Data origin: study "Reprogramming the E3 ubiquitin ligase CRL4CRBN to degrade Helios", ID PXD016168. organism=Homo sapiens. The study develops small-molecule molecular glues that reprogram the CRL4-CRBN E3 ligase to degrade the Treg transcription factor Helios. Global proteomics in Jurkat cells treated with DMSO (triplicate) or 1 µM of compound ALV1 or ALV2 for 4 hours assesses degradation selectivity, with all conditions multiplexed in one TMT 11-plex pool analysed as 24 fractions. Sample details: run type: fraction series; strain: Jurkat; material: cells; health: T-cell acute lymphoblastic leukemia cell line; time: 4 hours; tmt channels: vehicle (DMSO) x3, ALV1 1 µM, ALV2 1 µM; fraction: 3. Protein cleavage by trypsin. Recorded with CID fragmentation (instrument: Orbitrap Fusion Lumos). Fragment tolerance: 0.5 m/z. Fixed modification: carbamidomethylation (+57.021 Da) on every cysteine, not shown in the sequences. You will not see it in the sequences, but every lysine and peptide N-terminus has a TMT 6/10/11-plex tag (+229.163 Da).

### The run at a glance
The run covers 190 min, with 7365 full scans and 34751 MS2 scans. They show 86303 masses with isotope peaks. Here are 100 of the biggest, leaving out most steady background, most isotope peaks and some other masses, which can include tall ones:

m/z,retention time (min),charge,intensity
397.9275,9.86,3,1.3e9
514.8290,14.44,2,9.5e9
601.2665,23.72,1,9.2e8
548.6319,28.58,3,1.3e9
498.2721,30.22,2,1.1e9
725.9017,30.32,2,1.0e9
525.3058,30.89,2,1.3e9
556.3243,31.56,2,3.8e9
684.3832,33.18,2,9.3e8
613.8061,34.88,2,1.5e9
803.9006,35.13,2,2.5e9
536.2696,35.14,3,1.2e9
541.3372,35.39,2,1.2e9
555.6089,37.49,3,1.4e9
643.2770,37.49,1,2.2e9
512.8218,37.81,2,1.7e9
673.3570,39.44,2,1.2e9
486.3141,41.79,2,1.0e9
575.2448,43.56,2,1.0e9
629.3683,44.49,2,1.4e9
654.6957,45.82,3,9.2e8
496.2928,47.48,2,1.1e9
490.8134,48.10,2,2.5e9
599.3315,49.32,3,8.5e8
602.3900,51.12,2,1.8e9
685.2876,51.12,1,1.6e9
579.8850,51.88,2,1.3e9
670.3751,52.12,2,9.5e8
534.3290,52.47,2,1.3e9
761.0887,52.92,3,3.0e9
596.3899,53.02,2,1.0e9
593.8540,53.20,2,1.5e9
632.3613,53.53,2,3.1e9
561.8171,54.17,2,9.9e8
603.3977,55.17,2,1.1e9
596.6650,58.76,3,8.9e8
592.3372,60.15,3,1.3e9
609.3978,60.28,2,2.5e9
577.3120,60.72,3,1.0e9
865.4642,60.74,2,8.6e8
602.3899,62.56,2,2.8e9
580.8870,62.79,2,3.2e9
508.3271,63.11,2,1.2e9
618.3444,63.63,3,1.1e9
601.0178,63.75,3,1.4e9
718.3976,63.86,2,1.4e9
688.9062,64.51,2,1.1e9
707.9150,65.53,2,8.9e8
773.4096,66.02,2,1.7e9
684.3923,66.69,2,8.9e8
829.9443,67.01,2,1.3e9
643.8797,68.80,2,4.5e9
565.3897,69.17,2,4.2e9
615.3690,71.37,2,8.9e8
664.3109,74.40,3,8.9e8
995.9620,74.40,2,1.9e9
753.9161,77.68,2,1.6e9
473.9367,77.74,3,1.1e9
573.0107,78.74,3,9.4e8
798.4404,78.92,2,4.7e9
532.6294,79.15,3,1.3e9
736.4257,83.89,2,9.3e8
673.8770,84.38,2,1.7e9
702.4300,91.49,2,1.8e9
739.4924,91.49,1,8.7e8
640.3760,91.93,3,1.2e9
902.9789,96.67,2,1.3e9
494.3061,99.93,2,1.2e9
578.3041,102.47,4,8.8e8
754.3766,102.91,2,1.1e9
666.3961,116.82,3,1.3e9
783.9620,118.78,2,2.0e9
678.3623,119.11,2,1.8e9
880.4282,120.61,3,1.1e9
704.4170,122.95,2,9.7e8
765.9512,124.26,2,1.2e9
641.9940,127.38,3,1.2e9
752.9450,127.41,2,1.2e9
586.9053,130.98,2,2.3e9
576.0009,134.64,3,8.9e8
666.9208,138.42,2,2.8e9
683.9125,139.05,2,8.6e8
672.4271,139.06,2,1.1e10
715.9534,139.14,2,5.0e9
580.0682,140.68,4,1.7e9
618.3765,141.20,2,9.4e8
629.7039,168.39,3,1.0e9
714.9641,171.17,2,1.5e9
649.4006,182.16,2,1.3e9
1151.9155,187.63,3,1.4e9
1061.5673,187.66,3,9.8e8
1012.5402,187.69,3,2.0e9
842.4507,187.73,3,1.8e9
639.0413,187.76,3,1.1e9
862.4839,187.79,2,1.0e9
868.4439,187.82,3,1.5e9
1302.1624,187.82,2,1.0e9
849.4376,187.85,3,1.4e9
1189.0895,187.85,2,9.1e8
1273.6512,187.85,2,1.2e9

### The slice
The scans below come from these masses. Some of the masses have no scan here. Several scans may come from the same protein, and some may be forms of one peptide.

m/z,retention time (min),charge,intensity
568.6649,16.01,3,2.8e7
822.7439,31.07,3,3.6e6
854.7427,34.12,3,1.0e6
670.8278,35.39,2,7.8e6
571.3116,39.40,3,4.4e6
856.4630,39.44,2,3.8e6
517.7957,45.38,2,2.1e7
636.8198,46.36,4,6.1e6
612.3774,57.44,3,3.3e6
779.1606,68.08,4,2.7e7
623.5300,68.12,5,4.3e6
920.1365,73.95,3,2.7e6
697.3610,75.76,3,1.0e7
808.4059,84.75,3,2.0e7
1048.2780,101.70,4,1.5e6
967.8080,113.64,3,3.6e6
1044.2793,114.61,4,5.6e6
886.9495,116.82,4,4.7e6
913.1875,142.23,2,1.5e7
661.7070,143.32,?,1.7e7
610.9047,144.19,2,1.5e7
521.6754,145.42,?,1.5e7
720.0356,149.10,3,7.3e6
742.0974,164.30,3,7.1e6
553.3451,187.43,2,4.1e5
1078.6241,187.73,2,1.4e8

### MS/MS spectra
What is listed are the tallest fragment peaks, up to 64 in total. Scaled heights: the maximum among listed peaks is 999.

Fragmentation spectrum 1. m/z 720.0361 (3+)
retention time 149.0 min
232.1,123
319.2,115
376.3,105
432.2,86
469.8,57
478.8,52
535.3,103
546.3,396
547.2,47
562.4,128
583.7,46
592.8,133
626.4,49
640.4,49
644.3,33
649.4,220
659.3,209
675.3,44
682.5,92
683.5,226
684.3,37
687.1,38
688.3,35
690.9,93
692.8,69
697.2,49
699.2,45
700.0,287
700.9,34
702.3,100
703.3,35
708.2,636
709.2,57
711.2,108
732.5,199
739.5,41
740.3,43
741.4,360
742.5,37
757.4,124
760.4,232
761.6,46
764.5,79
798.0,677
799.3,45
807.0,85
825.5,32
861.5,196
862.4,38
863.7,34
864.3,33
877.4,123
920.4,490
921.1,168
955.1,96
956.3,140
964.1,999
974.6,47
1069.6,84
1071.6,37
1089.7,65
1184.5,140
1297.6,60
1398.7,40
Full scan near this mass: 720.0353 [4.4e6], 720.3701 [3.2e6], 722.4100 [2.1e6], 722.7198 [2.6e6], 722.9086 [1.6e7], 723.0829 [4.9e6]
Assigned peaks: 232.1 is y(2), 319.2 is y(3), 432.2 is y(4), 546.3 is y(5), 659.3 is y(6), 760.4 is y(7), 861.5 is y(8), 974.6 is y(9), 1089.7 is y(10), 740.3 is b(4), 956.3 is b(6), 1069.6 is b(7), 535.3 is b(7)^2+, 1184.5 is b(8), 1297.6 is b(9), 649.4 is b(9)^2+, 1398.7 is b(10), 700.0 is b(10)^2+, 807.0 is b(12)^2+, 920.4 is b(14)^2+, 964.1 is b(15)^2+, 1071.6 is y(10)-18, 583.7 is b(8)-18^2+, 640.4 is b(9)-18^2+, 690.9 is b(10)-18^2+, 741.4 is b(11)-18^2+, 798.0 is b(12)-18^2+, 955.1 is b(15)-18^2+, 592.8 is b(8)^2+ or y(11)-18^2+, 547.2 is y(5) isotope, 761.6 is y(7) isotope, 862.4 is y(8) isotope
Peptide call: EFSM[Oxidation]TDIDLTTLNISGR (confidence 0.99)
From: GA-binding protein alpha chain (GABPA, Q06546)

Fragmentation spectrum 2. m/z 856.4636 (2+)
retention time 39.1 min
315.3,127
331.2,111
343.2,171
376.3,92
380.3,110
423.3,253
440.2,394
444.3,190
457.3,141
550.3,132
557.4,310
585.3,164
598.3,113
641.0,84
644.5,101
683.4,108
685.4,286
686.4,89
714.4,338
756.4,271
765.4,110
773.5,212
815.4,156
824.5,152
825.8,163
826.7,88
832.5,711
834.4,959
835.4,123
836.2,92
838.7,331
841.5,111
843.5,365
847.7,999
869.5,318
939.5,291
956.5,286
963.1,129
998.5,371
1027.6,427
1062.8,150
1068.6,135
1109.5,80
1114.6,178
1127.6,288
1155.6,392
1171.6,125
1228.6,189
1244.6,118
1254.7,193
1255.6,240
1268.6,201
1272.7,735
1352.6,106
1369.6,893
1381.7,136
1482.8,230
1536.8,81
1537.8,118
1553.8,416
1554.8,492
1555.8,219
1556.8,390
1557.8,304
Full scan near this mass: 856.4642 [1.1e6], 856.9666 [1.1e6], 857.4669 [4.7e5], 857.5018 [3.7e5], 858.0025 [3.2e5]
Assigned peaks: 440.2 is y(4), 598.3 is y(6), 685.4 is y(7), 756.4 is y(8), 869.5 is y(9), 998.5 is y(10), 1127.6 is y(11), 1255.6 is y(12), 1369.6 is y(13), 457.3 is b(2), 585.3 is b(3), 714.4 is b(4), 843.5 is b(5), 956.5 is b(6), 1027.6 is b(7), 1114.6 is b(8), 1171.6 is b(9), 1272.7 is b(10), 1537.8 is b(13), 423.3 is y(4)-17, 939.5 is b(6)-17, 1254.7 is b(10)-18, 315.3 is a(1), 557.4 is a(3), 815.4 is a(5), 1244.6 is a(10), 343.2 is y(3) or b(1), 1352.6 is y(13)-17 or b(11)-17, 847.7 is p-18^2+
Peptide call: INQEELASGTPPAR (confidence 0.99)
From: FYN-binding protein 1 (FYB1, O15117)

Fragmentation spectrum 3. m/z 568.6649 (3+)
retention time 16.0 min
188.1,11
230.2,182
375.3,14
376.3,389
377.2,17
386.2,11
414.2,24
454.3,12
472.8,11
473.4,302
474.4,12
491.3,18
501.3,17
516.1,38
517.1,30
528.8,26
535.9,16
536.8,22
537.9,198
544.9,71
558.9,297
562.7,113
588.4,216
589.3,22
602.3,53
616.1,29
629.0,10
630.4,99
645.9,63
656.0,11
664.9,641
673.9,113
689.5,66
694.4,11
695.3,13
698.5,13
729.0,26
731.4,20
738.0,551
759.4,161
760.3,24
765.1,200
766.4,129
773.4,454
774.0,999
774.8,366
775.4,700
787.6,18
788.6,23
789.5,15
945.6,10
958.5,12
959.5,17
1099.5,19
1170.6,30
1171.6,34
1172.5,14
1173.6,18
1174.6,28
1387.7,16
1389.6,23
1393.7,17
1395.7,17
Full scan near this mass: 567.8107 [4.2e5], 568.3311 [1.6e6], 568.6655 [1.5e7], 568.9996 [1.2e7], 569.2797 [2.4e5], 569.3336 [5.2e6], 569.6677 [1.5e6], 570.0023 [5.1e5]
Assigned peaks: 376.3 is y(1), 588.4 is y(3), 945.6 is y(4), 537.9 is y(5)^2+, 602.3 is y(6)^2+, 645.9 is y(7)^2+, 689.5 is y(8)^2+, 414.2 is b(2), 630.4 is b(4), 759.4 is b(5), 558.9 is b(6)^2+, 664.9 is b(8)^2+, 528.8 is y(5)-18^2+, 473.4 is y(4)^2+ or a(3), 562.7 is p-18^3+, 377.2 is y(1) isotope, 589.3 is y(3) isotope, 760.3 is b(5) isotope
Peptide call: PSSEEKPDK (confidence 0.99)
From: FYN-binding protein 1 (FYB1, O15117)

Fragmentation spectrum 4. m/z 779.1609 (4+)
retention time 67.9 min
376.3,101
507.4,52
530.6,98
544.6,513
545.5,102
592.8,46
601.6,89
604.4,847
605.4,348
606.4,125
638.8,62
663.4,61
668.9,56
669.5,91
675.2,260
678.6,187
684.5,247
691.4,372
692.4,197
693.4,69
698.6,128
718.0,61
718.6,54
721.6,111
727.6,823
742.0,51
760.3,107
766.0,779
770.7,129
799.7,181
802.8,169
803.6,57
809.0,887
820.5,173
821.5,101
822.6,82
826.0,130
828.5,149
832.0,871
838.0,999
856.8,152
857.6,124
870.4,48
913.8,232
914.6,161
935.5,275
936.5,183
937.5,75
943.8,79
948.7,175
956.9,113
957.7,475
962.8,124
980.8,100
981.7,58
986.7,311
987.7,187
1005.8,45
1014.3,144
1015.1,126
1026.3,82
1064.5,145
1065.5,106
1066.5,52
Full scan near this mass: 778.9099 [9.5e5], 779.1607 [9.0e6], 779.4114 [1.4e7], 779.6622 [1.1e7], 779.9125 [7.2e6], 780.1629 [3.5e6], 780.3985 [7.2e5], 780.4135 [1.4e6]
Assigned peaks: 376.3 is y(1), 507.4 is y(2), 604.4 is y(3), 691.4 is y(4), 820.5 is y(5), 935.5 is y(6), 1064.5 is y(7), 601.6 is y(8)^2+, 1014.3 is y(16)^2+, 544.6 is b(6)^2+, 856.8 is b(12)^2+, 913.8 is b(13)^2+ or b(21)^3+, 605.4 is y(3) isotope, 692.4 is y(4) isotope, 821.5 is y(5) isotope, 936.5 is y(6) isotope, 1065.5 is y(7) isotope
Peptide call: PAFGQKPPLSTENSHEDESPMK (confidence 0.99)
From: FYN-binding protein 1 (FYB1, O15117)

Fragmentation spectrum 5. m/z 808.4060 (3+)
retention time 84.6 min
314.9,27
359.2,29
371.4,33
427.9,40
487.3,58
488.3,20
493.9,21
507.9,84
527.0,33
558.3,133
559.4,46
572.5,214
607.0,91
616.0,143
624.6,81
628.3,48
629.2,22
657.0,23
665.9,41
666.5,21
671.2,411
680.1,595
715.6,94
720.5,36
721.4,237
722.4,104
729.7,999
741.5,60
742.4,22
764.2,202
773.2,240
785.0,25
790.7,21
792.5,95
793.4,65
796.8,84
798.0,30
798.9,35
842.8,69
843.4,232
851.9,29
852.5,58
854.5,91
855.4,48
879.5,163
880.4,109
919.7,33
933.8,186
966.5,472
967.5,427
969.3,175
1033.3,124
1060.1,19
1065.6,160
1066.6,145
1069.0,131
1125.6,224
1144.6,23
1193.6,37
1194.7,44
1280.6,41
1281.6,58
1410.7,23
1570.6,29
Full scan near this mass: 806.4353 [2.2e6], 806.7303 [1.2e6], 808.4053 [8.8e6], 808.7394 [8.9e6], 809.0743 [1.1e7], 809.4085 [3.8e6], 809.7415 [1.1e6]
Assigned peaks: 359.2 is y(3), 487.3 is y(4), 558.3 is y(5), 721.4 is y(6), 792.5 is y(7), 879.5 is y(8), 966.5 is y(9), 1065.6 is y(10), 1193.6 is y(11), 1280.6 is y(12), 628.3 is b(3), 741.5 is b(4), 371.4 is b(4)^2+, 854.5 is b(5), 427.9 is b(5)^2+, 507.9 is b(6)^2+, 572.5 is b(7)^2+, 616.0 is b(8)^2+, 680.1 is b(9)^2+, 729.7 is b(10)^2+, 773.2 is b(11)^2+, 851.9 is b(13)^2+, 933.8 is b(14)^2+, 969.3 is b(15)^2+, 1033.3 is b(16)^2+, 1069.0 is b(17)^2+, 720.5 is b(10)-18^2+, 671.2 is b(9)-18^2+ or b(9)-17^2+, 764.2 is b(11)-18^2+ or b(11)-17^2+, 488.3 is y(4) isotope, 559.4 is y(5) isotope, 629.2 is b(3) isotope, 722.4 is y(6) isotope, 742.4 is b(4) isotope, 855.4 is b(5) isotope, 880.4 is y(8) isotope
Peptide call: CTHLLCESQVSSAYAQAIR (confidence 0.99)
From: PAX-interacting protein 1 (PAXIP1, Q6ZW49)

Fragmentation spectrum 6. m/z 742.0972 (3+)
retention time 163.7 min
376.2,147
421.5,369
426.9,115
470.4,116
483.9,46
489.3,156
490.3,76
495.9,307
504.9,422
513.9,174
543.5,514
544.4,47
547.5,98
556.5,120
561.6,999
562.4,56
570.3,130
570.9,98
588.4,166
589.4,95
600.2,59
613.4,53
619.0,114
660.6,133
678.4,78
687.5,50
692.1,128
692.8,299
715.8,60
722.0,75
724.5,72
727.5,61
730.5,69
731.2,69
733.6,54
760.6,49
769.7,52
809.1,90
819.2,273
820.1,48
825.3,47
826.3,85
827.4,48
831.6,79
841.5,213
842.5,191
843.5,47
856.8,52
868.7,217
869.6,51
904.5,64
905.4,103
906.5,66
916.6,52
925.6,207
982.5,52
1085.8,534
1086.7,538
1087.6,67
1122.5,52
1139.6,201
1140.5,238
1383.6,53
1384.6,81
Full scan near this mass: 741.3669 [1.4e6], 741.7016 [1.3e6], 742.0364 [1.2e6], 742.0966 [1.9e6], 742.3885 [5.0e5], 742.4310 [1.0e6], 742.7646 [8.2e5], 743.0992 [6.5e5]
Assigned peaks: 376.2 is y(1), 489.3 is y(2), 588.4 is y(3), 687.5 is y(4), 841.5 is y(6), 421.5 is y(6)^2+, 1085.8 is y(8), 543.5 is y(8)^2+, 600.2 is y(9)^2+, 426.9 is b(6)^2+, 470.4 is b(7)^2+, 513.9 is b(8)^2+, 1139.6 is b(9), 570.3 is b(9)^2+, 619.0 is b(10)^2+, 1383.6 is b(11), 692.8 is b(11)^2+, 819.2 is b(14)^2+, 868.7 is b(15)^2+, 727.5 is y(5)-17, 504.9 is b(8)-18^2+, 561.6 is b(9)-18^2+, 760.6 is b(13)-18^2+
Peptide call: DHAGEISSLPFPGVVLK (confidence 0.99)
From: FYN-binding protein 1 (FYB1, O15117)

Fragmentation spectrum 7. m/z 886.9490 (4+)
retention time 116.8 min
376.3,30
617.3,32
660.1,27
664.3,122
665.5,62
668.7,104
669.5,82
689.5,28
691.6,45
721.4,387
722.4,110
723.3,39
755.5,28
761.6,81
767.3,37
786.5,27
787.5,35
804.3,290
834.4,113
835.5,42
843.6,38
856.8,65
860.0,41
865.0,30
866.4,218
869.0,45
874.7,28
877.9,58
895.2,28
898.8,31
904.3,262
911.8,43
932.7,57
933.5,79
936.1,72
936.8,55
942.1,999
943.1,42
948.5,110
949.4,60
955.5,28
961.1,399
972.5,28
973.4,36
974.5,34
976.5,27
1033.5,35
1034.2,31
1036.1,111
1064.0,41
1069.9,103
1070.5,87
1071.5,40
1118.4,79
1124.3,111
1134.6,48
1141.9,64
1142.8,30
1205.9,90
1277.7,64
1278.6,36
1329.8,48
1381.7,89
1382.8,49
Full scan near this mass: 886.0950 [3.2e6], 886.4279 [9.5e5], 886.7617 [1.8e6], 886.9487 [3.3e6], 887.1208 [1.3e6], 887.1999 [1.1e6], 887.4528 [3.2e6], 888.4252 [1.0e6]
Assigned peaks: 664.3 is y(5), 721.4 is y(6), 834.4 is y(7), 948.5 is y(8), 1134.6 is y(9), 668.7 is b(7)^2+, 1141.9 is b(15)^2+, 761.6 is b(15)^3+, 1205.9 is b(16)^2+, 804.3 is b(16)^3+, 866.4 is b(17)^3+, 904.3 is b(18)^3+, 942.1 is b(19)^3+, 961.1 is b(20)^3+, 1036.1 is b(22)^3+, 1069.9 is b(23)^3+, 1124.3 is b(24)^3+, 665.5 is y(5) isotope, 722.4 is y(6) isotope, 835.5 is y(7) isotope, 949.4 is y(8) isotope
Peptide call: WKPEHSLPPYQEDTDQWNLGPQTYR selected as M+1 (confidence 0.98)
From: BCLAF1 and THRAP3 family member 3 (BCLAF3, A2AJT9)

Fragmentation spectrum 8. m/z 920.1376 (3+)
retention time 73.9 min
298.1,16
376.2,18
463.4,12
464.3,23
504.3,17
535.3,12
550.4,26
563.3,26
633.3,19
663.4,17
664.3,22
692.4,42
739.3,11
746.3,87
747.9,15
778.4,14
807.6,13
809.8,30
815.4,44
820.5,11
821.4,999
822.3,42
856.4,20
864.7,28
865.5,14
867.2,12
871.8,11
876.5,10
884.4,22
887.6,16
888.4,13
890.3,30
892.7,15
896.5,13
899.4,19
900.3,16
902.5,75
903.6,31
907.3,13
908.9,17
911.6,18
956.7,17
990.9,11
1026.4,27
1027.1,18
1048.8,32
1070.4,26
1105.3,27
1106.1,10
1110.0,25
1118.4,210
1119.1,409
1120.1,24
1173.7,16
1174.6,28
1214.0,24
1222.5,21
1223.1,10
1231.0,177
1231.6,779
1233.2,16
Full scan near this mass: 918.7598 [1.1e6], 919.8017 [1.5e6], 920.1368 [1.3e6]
Assigned peaks: nothing assigned
Peptide call: unassigned

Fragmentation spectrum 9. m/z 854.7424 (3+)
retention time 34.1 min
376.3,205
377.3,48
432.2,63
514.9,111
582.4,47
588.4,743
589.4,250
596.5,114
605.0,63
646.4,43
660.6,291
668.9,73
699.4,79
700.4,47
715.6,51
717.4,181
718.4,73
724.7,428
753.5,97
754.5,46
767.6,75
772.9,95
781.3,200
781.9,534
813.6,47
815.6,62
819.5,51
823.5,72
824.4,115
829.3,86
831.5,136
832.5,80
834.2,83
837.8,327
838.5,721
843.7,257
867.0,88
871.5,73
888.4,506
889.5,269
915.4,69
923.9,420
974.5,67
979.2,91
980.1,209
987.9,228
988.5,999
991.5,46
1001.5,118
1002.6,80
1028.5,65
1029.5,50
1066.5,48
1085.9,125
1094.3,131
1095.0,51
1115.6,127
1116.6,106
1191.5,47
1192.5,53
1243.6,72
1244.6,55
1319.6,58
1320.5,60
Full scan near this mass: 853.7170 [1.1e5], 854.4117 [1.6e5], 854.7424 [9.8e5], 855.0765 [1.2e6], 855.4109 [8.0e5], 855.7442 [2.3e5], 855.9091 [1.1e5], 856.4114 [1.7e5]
Assigned peaks: 376.3 is y(1), 588.4 is y(3), 717.4 is y(4), 831.5 is y(5), 888.4 is y(6), 1001.5 is y(7), 1115.6 is y(8), 1243.6 is y(9), 432.2 is b(2), 753.5 is b(5), 1028.5 is b(7), 514.9 is b(7)^2+, 1191.5 is b(8), 596.5 is b(8)^2+, 1319.6 is b(9), 660.6 is b(9)^2+, 724.7 is b(10)^2+, 781.3 is b(11)^2+, 837.8 is b(12)^2+, 923.9 is b(14)^2+, 987.9 is b(15)^2+, 1094.3 is b(17)^2+, 699.4 is y(4)-18, 871.5 is y(6)-17, 829.3 is b(12)-17^2+ or b(12)-18^2+, 589.4 is y(3) isotope, 718.4 is y(4) isotope, 754.5 is b(5) isotope, 832.5 is y(5) isotope, 889.5 is y(6) isotope, 1002.6 is y(7) isotope, 1029.5 is b(7) isotope, 1116.6 is y(8) isotope, 1244.6 is y(9) isotope, 1320.5 is b(9) isotope
Peptide call: AMPSHCDYQQNLGNEPDK (confidence 0.99)
From: NEDD4-binding protein 2-like 2 (N4BP2L2, Q92802)

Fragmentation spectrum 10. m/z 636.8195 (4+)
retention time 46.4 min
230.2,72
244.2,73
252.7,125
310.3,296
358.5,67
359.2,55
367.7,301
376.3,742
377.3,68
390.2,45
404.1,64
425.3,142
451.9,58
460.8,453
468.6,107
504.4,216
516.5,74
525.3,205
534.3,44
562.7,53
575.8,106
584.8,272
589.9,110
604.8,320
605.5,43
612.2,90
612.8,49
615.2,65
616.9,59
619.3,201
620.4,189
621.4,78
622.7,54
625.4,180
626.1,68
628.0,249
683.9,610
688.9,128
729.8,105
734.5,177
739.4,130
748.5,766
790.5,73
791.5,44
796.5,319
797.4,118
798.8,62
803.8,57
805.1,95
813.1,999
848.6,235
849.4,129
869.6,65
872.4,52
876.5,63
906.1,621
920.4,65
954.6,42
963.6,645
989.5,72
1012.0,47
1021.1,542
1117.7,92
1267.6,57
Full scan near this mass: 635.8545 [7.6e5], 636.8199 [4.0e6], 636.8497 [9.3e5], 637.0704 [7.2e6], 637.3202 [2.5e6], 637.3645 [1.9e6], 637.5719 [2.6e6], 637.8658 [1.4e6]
Assigned peaks: nothing assigned
Peptide call: no reliable match

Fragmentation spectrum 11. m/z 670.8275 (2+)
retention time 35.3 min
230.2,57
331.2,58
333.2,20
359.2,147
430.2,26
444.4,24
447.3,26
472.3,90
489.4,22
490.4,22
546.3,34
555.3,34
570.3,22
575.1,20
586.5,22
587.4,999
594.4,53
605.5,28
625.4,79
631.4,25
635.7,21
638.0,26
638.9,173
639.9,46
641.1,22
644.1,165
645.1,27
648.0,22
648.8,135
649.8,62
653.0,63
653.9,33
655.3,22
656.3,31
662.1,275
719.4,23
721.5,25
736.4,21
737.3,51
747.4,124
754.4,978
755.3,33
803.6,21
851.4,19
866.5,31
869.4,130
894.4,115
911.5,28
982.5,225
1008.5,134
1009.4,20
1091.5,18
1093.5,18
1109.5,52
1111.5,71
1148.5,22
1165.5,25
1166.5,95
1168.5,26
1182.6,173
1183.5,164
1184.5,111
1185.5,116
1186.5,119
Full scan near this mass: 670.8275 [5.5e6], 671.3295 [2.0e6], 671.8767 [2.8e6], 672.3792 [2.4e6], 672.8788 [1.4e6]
Assigned peaks: 333.2 is y(3), 447.3 is y(4), 594.4 is y(5), 754.4 is y(6), 869.4 is y(7), 982.5 is y(8), 359.2 is b(1), 472.3 is b(2), 587.4 is b(3), 747.4 is b(4), 894.4 is b(5), 1008.5 is b(6), 1109.5 is b(7), 1166.5 is b(8), 430.2 is y(4)-17, 736.4 is y(6)-18, 737.3 is y(6)-17, 851.4 is y(7)-18, 1091.5 is b(7)-18, 1148.5 is b(8)-18, 331.2 is a(1), 444.4 is a(2), 719.4 is a(4), 866.5 is a(5), 662.1 is p-18^2+, 755.3 is y(6) isotope, 1009.4 is b(6) isotope
Peptide call: ELDCFNTGR (confidence 0.99)
From: BCLAF1 and THRAP3 family member 3 (BCLAF3, A2AJT9)

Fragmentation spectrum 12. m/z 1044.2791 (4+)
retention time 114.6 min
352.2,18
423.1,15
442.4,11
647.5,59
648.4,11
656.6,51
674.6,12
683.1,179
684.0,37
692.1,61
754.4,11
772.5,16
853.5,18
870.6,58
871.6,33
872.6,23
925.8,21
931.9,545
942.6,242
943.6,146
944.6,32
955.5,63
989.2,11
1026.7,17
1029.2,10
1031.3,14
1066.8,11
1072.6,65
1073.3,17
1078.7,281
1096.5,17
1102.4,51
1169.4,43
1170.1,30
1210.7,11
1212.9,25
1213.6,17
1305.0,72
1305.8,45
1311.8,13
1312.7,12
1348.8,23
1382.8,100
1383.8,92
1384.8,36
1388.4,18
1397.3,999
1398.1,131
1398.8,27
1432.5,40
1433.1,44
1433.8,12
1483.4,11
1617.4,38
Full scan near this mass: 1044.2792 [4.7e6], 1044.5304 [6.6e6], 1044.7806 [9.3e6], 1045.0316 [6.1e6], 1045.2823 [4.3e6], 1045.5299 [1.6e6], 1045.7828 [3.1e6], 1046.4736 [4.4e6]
Assigned peaks: 1169.4 is y(22)^2+, 1212.9 is y(23)^2+, 1305.0 is y(25)^2+, 931.9 is y(27)^3+, 1432.5 is y(28)^2+, 942.6 is b(8), 1382.8 is b(13), 692.1 is b(13)^2+, 1398.8 is b(28)^2+, 1078.7 is b(10)-18, 683.1 is b(13)-18^2+, 943.6 is b(8) isotope, 1383.8 is b(13) isotope
Peptide call: IVVGSSVAPGNTAPSPSSPTSPTSDATTSLEMNNPHAIPR (confidence 0.90)
From: Protein numb homolog (NUMB, P49757)

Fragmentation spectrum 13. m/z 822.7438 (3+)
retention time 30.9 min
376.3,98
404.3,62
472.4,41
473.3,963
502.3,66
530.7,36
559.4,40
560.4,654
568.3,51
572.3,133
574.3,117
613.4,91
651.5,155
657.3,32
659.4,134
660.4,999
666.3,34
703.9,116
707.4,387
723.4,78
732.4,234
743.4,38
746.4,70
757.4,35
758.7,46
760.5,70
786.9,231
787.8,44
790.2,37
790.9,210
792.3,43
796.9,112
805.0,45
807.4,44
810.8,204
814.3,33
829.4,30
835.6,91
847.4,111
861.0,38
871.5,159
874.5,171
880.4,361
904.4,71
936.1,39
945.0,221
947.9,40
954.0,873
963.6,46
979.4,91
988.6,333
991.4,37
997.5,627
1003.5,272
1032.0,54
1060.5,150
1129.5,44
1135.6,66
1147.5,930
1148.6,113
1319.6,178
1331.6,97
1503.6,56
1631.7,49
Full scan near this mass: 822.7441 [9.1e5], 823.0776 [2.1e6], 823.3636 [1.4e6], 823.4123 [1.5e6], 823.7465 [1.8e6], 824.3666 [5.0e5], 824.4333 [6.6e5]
Assigned peaks: 376.3 is y(1), 473.3 is y(2), 560.4 is y(3), 707.4 is y(4), 835.6 is y(5), 963.6 is y(6), 1135.6 is y(8), 568.3 is y(8)^2+, 1319.6 is y(10), 660.4 is y(10)^2+, 703.9 is y(11)^2+, 732.4 is y(12)^2+, 796.9 is y(13)^2+, 861.0 is y(14)^2+, 904.4 is y(15)^2+, 947.9 is y(16)^2+, 1032.0 is y(18)^2+, 404.3 is b(2), 572.3 is b(4), 659.4 is b(5), 746.4 is b(6), 874.5 is b(7), 1003.5 is b(8), 1060.5 is b(9), 1147.5 is b(10), 574.3 is b(10)^2+, 1331.6 is b(12), 666.3 is b(12)^2+, 1503.6 is b(14), 1631.7 is b(15), 880.4 is b(16)^2+, 954.0 is b(17)^2+, 997.5 is b(18)^2+, 651.5 is y(10)-18^2+, 723.4 is y(12)-18^2+, 1129.5 is b(10)-18, 657.3 is b(12)-18^2+, 743.4 is b(14)-18^2+, 807.4 is b(15)-18^2+, 871.5 is b(16)-18^2+, 945.0 is b(17)-18^2+, 988.6 is b(18)-18^2+, 1148.6 is b(10) isotope
Peptide call: SSPASSQEGSPSGDQQFSPK (confidence 0.99)
From: PAX-interacting protein 1 (PAXIP1, Q6ZW49)

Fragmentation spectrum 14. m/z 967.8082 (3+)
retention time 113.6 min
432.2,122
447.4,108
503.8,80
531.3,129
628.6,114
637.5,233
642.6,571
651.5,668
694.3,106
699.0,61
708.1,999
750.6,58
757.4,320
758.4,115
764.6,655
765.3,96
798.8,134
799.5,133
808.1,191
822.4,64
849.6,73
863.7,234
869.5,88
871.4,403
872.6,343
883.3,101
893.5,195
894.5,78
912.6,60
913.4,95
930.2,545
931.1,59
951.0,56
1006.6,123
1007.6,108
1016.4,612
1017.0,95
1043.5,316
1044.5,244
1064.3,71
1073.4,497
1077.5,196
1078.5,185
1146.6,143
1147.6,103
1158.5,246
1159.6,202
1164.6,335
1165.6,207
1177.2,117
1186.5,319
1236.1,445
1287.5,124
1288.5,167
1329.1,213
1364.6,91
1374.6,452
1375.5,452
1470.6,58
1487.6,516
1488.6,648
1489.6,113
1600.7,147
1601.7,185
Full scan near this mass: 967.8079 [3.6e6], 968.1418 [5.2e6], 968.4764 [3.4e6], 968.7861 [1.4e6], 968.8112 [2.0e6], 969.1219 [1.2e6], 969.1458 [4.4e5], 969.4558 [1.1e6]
Assigned peaks: 432.2 is y(4), 531.3 is y(5), 757.4 is y(7), 871.4 is y(8), 1043.5 is y(10), 1158.5 is y(11), 1287.5 is y(12), 1374.6 is y(13), 1487.6 is y(14), 1600.7 is y(15), 869.5 is y(16)^2+, 694.3 is y(20)^3+, 822.4 is b(5), 893.5 is b(6), 447.4 is b(6)^2+, 1006.6 is b(7), 503.8 is b(7)^2+, 1077.5 is b(8), 1164.6 is b(9), 651.5 is b(10)^2+, 708.1 is b(11)^2+, 764.6 is b(12)^2+, 808.1 is b(13)^2+, 930.2 is b(15)^2+, 1016.4 is b(17)^2+, 1073.4 is b(18)^2+, 1186.5 is b(20)^2+, 1236.1 is b(21)^2+, 1329.1 is b(23)^2+, 1364.6 is b(24)^2+, 1470.6 is y(14)-17, 1146.6 is b(9)-18, 1177.2 is b(20)-18^2+, 758.4 is y(7) isotope, 894.5 is b(6) isotope, 1044.5 is y(10) isotope, 1159.6 is y(11) isotope, 1165.6 is b(9) isotope, 1375.5 is y(13) isotope
Peptide call: EVSYNALASHIISEDGDNPEVGEAR (confidence 0.99)
From: PAX-interacting protein 1 (PAXIP1, Q6ZW49)

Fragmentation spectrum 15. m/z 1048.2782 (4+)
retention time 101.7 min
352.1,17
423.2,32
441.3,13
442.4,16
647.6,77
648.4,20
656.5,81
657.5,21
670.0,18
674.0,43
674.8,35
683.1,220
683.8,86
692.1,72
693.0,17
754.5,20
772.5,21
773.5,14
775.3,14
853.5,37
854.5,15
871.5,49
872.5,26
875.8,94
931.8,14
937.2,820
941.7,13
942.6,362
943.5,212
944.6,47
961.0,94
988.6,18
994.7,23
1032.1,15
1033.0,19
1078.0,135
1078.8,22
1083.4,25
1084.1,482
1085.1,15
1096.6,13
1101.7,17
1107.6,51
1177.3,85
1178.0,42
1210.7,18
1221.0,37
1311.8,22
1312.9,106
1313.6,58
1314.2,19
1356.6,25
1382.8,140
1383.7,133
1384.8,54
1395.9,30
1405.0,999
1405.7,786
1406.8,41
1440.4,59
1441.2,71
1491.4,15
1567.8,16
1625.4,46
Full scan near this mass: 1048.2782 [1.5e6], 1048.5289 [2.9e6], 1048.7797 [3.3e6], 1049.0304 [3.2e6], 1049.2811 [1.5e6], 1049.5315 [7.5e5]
Compared with scan 12, the neutral mass is about 16.00 Da heavier. The peaks in common include scan 12's b(8) and b(13). Moved by the same mass, divided by the ion's charge: scan 12's y(22)^2+ to 1177.3, y(23)^2+ to 1221.0, y(25)^2+ to 1312.9, y(27)^3+ to 937.2, y(28)^2+ to 1440.4.
Assigned peaks: 1078.0 is y(20)^2+, 1177.3 is y(22)^2+, 1221.0 is y(23)^2+, 1312.9 is y(25)^2+, 875.8 is y(25)^3+, 1356.6 is y(26)^2+, 1405.0 is y(27)^2+, 937.2 is y(27)^3+, 1440.4 is y(28)^2+, 772.5 is b(6), 871.5 is b(7), 942.6 is b(8), 1311.8 is b(12), 656.5 is b(12)^2+, 1382.8 is b(13), 754.5 is b(6)-18, 853.5 is b(7)-18, 683.1 is b(13)-18^2+, 854.5 is b(7)-18 isotope, 872.5 is b(7) isotope, 943.5 is b(8) isotope, 1383.7 is b(13) isotope
Peptide call: IVVGSSVAPGNTAPSPSSPTSPTSDATTSLEM[Oxidation]NNPHAIPR (confidence 0.90)
From: Protein numb homolog (NUMB, P49757)

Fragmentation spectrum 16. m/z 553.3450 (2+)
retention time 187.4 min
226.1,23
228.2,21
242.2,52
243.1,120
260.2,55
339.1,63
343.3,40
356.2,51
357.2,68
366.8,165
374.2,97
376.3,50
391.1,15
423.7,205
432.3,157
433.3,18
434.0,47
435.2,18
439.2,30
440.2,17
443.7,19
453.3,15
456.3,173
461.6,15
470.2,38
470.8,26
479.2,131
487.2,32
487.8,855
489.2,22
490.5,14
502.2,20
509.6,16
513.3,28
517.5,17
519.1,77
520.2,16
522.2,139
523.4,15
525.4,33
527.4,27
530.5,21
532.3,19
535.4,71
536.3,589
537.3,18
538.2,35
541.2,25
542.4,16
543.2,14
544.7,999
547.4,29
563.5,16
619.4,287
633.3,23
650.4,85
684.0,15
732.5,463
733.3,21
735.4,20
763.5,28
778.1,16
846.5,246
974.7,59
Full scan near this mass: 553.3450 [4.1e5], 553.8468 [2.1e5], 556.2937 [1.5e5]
Assigned peaks: 260.2 is y(2), 374.2 is y(3), 650.4 is y(5), 763.5 is y(6), 343.3 is b(1), 456.3 is b(2), 619.4 is b(3), 732.5 is b(4), 846.5 is b(5), 974.7 is b(6), 242.2 is y(2)-18, 243.1 is y(2)-17, 356.2 is y(3)-18, 357.2 is y(3)-17, 470.2 is y(4)-17, 633.3 is y(5)-17, 544.7 is p-18^2+, 733.3 is b(4) isotope
Peptide call: IIYLNQL (confidence 0.99)
From: Proteasome activator complex subunit 2 (PSME2, Q9UL46)

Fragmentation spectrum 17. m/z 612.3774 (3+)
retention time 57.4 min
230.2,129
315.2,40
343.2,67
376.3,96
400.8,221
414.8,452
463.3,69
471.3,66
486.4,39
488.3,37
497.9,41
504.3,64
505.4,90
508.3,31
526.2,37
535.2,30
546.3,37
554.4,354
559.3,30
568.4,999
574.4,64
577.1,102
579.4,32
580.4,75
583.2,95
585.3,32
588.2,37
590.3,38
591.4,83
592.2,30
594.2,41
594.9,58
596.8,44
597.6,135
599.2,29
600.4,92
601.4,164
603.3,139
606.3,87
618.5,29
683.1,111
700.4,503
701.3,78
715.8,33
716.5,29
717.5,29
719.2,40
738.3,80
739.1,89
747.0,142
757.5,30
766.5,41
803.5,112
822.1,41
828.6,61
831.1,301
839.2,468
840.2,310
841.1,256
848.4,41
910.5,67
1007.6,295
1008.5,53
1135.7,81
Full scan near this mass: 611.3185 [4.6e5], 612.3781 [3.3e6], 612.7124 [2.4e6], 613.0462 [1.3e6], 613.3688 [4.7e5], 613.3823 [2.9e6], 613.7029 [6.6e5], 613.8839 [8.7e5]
Assigned peaks: 603.3 is y(5), 700.4 is y(6), 910.5 is y(8), 1007.6 is y(9), 504.3 is y(9)^2+, 683.1 is y(10)^2+, 747.0 is y(11)^2+, 343.2 is b(1), 471.3 is b(2), 828.6 is b(3), 414.8 is b(3)^2+, 1135.7 is b(6), 568.4 is b(6)^2+, 766.5 is b(10)^2+, 831.1 is b(11)^2+, 488.3 is y(4)-18, 585.3 is y(5)-18, 315.2 is a(1), 701.3 is y(6) isotope, 1008.5 is y(9) isotope
Peptide call: IQKPPLPPTTER (confidence 0.99)
From: Lymphocyte cytosolic protein 2 (LCP2, Q13094)

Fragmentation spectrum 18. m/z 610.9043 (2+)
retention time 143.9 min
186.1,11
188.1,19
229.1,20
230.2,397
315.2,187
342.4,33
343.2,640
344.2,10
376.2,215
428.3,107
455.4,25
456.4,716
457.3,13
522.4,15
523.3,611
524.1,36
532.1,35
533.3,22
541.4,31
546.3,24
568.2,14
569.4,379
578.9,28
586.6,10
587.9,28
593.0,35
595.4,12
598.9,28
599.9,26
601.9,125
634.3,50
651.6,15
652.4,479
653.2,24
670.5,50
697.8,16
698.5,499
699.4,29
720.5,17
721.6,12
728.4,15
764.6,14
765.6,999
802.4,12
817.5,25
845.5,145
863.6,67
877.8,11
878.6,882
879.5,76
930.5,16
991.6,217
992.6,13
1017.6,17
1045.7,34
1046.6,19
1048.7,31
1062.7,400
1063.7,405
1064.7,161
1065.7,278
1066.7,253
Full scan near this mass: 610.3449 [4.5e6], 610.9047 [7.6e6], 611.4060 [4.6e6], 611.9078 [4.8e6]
Assigned peaks: nothing assigned
Peptide call: no reliable match

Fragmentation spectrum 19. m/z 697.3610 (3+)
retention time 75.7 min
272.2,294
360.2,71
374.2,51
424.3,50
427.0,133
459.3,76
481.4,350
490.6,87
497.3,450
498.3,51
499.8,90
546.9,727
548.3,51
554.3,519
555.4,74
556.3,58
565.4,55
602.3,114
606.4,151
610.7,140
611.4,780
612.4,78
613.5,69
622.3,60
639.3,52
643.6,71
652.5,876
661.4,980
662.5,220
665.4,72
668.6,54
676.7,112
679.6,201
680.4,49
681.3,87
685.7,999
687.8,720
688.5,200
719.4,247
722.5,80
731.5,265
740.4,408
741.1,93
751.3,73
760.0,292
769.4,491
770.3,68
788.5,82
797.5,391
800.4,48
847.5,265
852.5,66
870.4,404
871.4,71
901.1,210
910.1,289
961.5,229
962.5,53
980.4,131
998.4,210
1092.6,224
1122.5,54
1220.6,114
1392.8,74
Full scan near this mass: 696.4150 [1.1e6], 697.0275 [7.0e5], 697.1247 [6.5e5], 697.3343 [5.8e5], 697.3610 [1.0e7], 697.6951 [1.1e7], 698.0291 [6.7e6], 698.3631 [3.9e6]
Assigned peaks: 272.2 is y(2), 497.3 is y(4), 554.3 is y(5), 611.4 is y(6), 769.4 is y(8), 870.4 is y(9), 998.4 is y(10), 499.8 is y(10)^2+, 565.4 is y(11)^2+, 622.3 is y(12)^2+, 459.3 is b(2), 606.4 is b(3), 719.4 is b(4), 360.2 is b(4)^2+, 847.5 is b(5), 424.3 is b(5)^2+, 961.5 is b(6), 481.4 is b(6)^2+, 1092.6 is b(7), 546.9 is b(7)^2+, 1220.6 is b(8), 610.7 is b(8)^2+, 661.4 is b(9)^2+, 1392.8 is b(10), 740.4 is b(11)^2+, 797.5 is b(13)^2+, 910.1 is b(15)^2+, 681.3 is y(7)-17, 751.3 is y(8)-18, 852.5 is y(9)-18, 980.4 is y(10)-18, 652.5 is b(9)-18^2+, 687.8 is b(10)-18^2+, 731.5 is b(11)-18^2+, 760.0 is b(12)-18^2+, 788.5 is b(13)-18^2+, 901.1 is b(15)-18^2+, 602.3 is b(8)-18^2+ or b(8)-17^2+, 498.3 is y(4) isotope, 555.4 is y(5) isotope, 612.4 is y(6) isotope, 770.3 is y(8) isotope, 962.5 is b(6) isotope
Peptide call: TQFLQNMQTASGGPQPR (confidence 0.99)
From: Tubulin epsilon and delta complex protein 2 (TEDC2, Q7L2K0)

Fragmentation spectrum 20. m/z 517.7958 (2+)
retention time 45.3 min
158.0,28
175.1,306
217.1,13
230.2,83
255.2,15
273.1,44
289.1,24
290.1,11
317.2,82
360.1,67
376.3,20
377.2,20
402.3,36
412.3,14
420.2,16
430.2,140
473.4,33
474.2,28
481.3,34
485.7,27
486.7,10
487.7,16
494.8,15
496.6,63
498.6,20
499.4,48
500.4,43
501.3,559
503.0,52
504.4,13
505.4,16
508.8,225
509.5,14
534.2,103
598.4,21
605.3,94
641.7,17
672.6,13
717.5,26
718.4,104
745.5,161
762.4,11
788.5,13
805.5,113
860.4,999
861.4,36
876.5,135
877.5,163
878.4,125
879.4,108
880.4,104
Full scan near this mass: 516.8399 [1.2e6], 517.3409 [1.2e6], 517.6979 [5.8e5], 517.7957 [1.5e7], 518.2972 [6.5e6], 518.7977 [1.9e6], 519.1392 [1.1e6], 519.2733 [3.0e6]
Assigned peaks: 175.1 is y(1), 534.2 is y(4), 605.3 is y(5), 718.4 is y(6), 317.2 is b(1), 430.2 is b(2), 501.3 is b(3), 598.4 is b(4), 745.5 is b(5), 860.4 is b(6), 158.0 is y(1)-17, 273.1 is y(2)-17, 289.1 is a(1), 402.3 is a(2), 473.4 is a(3), 717.5 is a(5), 508.8 is p-18^2+, 861.4 is b(6) isotope
Peptide call: SLAPFDR (confidence 0.99)
From: Lymphocyte cytosolic protein 2 (LCP2, Q13094)

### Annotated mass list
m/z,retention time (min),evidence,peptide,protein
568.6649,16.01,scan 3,PSSEEKPDK,FYB1
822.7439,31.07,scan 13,SSPASSQEGSPSGDQQFSPK,PAXIP1
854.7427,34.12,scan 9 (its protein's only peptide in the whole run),AMPSHCDYQQNLGNEPDK,N4BP2L2 (rests on one peptide)
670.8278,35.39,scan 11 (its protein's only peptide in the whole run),ELDCFNTGR,BCLAF3 (rests on one peptide)
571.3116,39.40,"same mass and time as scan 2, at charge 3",INQEELASGTPPAR,FYB1
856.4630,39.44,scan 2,INQEELASGTPPAR,FYB1
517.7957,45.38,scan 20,SLAPFDR,LCP2
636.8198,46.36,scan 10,no label,-
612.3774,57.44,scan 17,IQKPPLPPTTER,LCP2
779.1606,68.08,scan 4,PAFGQKPPLSTENSHEDESPMK,FYB1
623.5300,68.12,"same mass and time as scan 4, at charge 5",PAFGQKPPLSTENSHEDESPMK,FYB1
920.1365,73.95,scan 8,no label,-
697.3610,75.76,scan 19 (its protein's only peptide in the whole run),TQFLQNMQTASGGPQPR,TEDC2 (rests on one peptide)
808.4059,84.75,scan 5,CTHLLCESQVSSAYAQAIR,PAXIP1
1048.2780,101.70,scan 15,IVVGSSVAPGNTAPSPSSPTSPTSDATTSLEM[Oxidation]NNPHAIPR,NUMB
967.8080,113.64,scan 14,EVSYNALASHIISEDGDNPEVGEAR,PAXIP1
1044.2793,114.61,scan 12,IVVGSSVAPGNTAPSPSSPTSPTSDATTSLEMNNPHAIPR,NUMB
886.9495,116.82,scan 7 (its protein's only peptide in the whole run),WKPEHSLPPYQEDTDQWNLGPQTYR selected as M+1,BCLAF3 (rests on one peptide)
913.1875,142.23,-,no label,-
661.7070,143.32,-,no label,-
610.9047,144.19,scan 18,no label,-
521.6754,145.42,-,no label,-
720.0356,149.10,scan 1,EFSM[Oxidation]TDIDLTTLNISGR,GABPA
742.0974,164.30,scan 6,DHAGEISSLPFPGVVLK,FYB1
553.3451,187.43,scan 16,IIYLNQL,PSME2
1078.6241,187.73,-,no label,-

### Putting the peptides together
- Scans 2, 3, 4 and 6: 4 peptides of FYN-binding protein 1 (FYB1, O15117). These scans cover residues 68-76, 196-217, 249-265 and 299-312 of its 783 residues.
- Scans 5, 13 and 14: 3 peptides of PAX-interacting protein 1 (PAXIP1, Q6ZW49). These scans cover residues 39-63, 218-237 and 648-666 of its 1069 residues.
- Scans 7 and 11: 2 peptides of BCLAF1 and THRAP3 family member 3 (BCLAF3, A2AJT9). These scans cover residues 238-262 and 321-329 of its 711 residues.
- Scans 17 and 20: 2 peptides of Lymphocyte cytosolic protein 2 (LCP2, Q13094). These scans cover residues 246-252 and 282-293 of its 533 residues.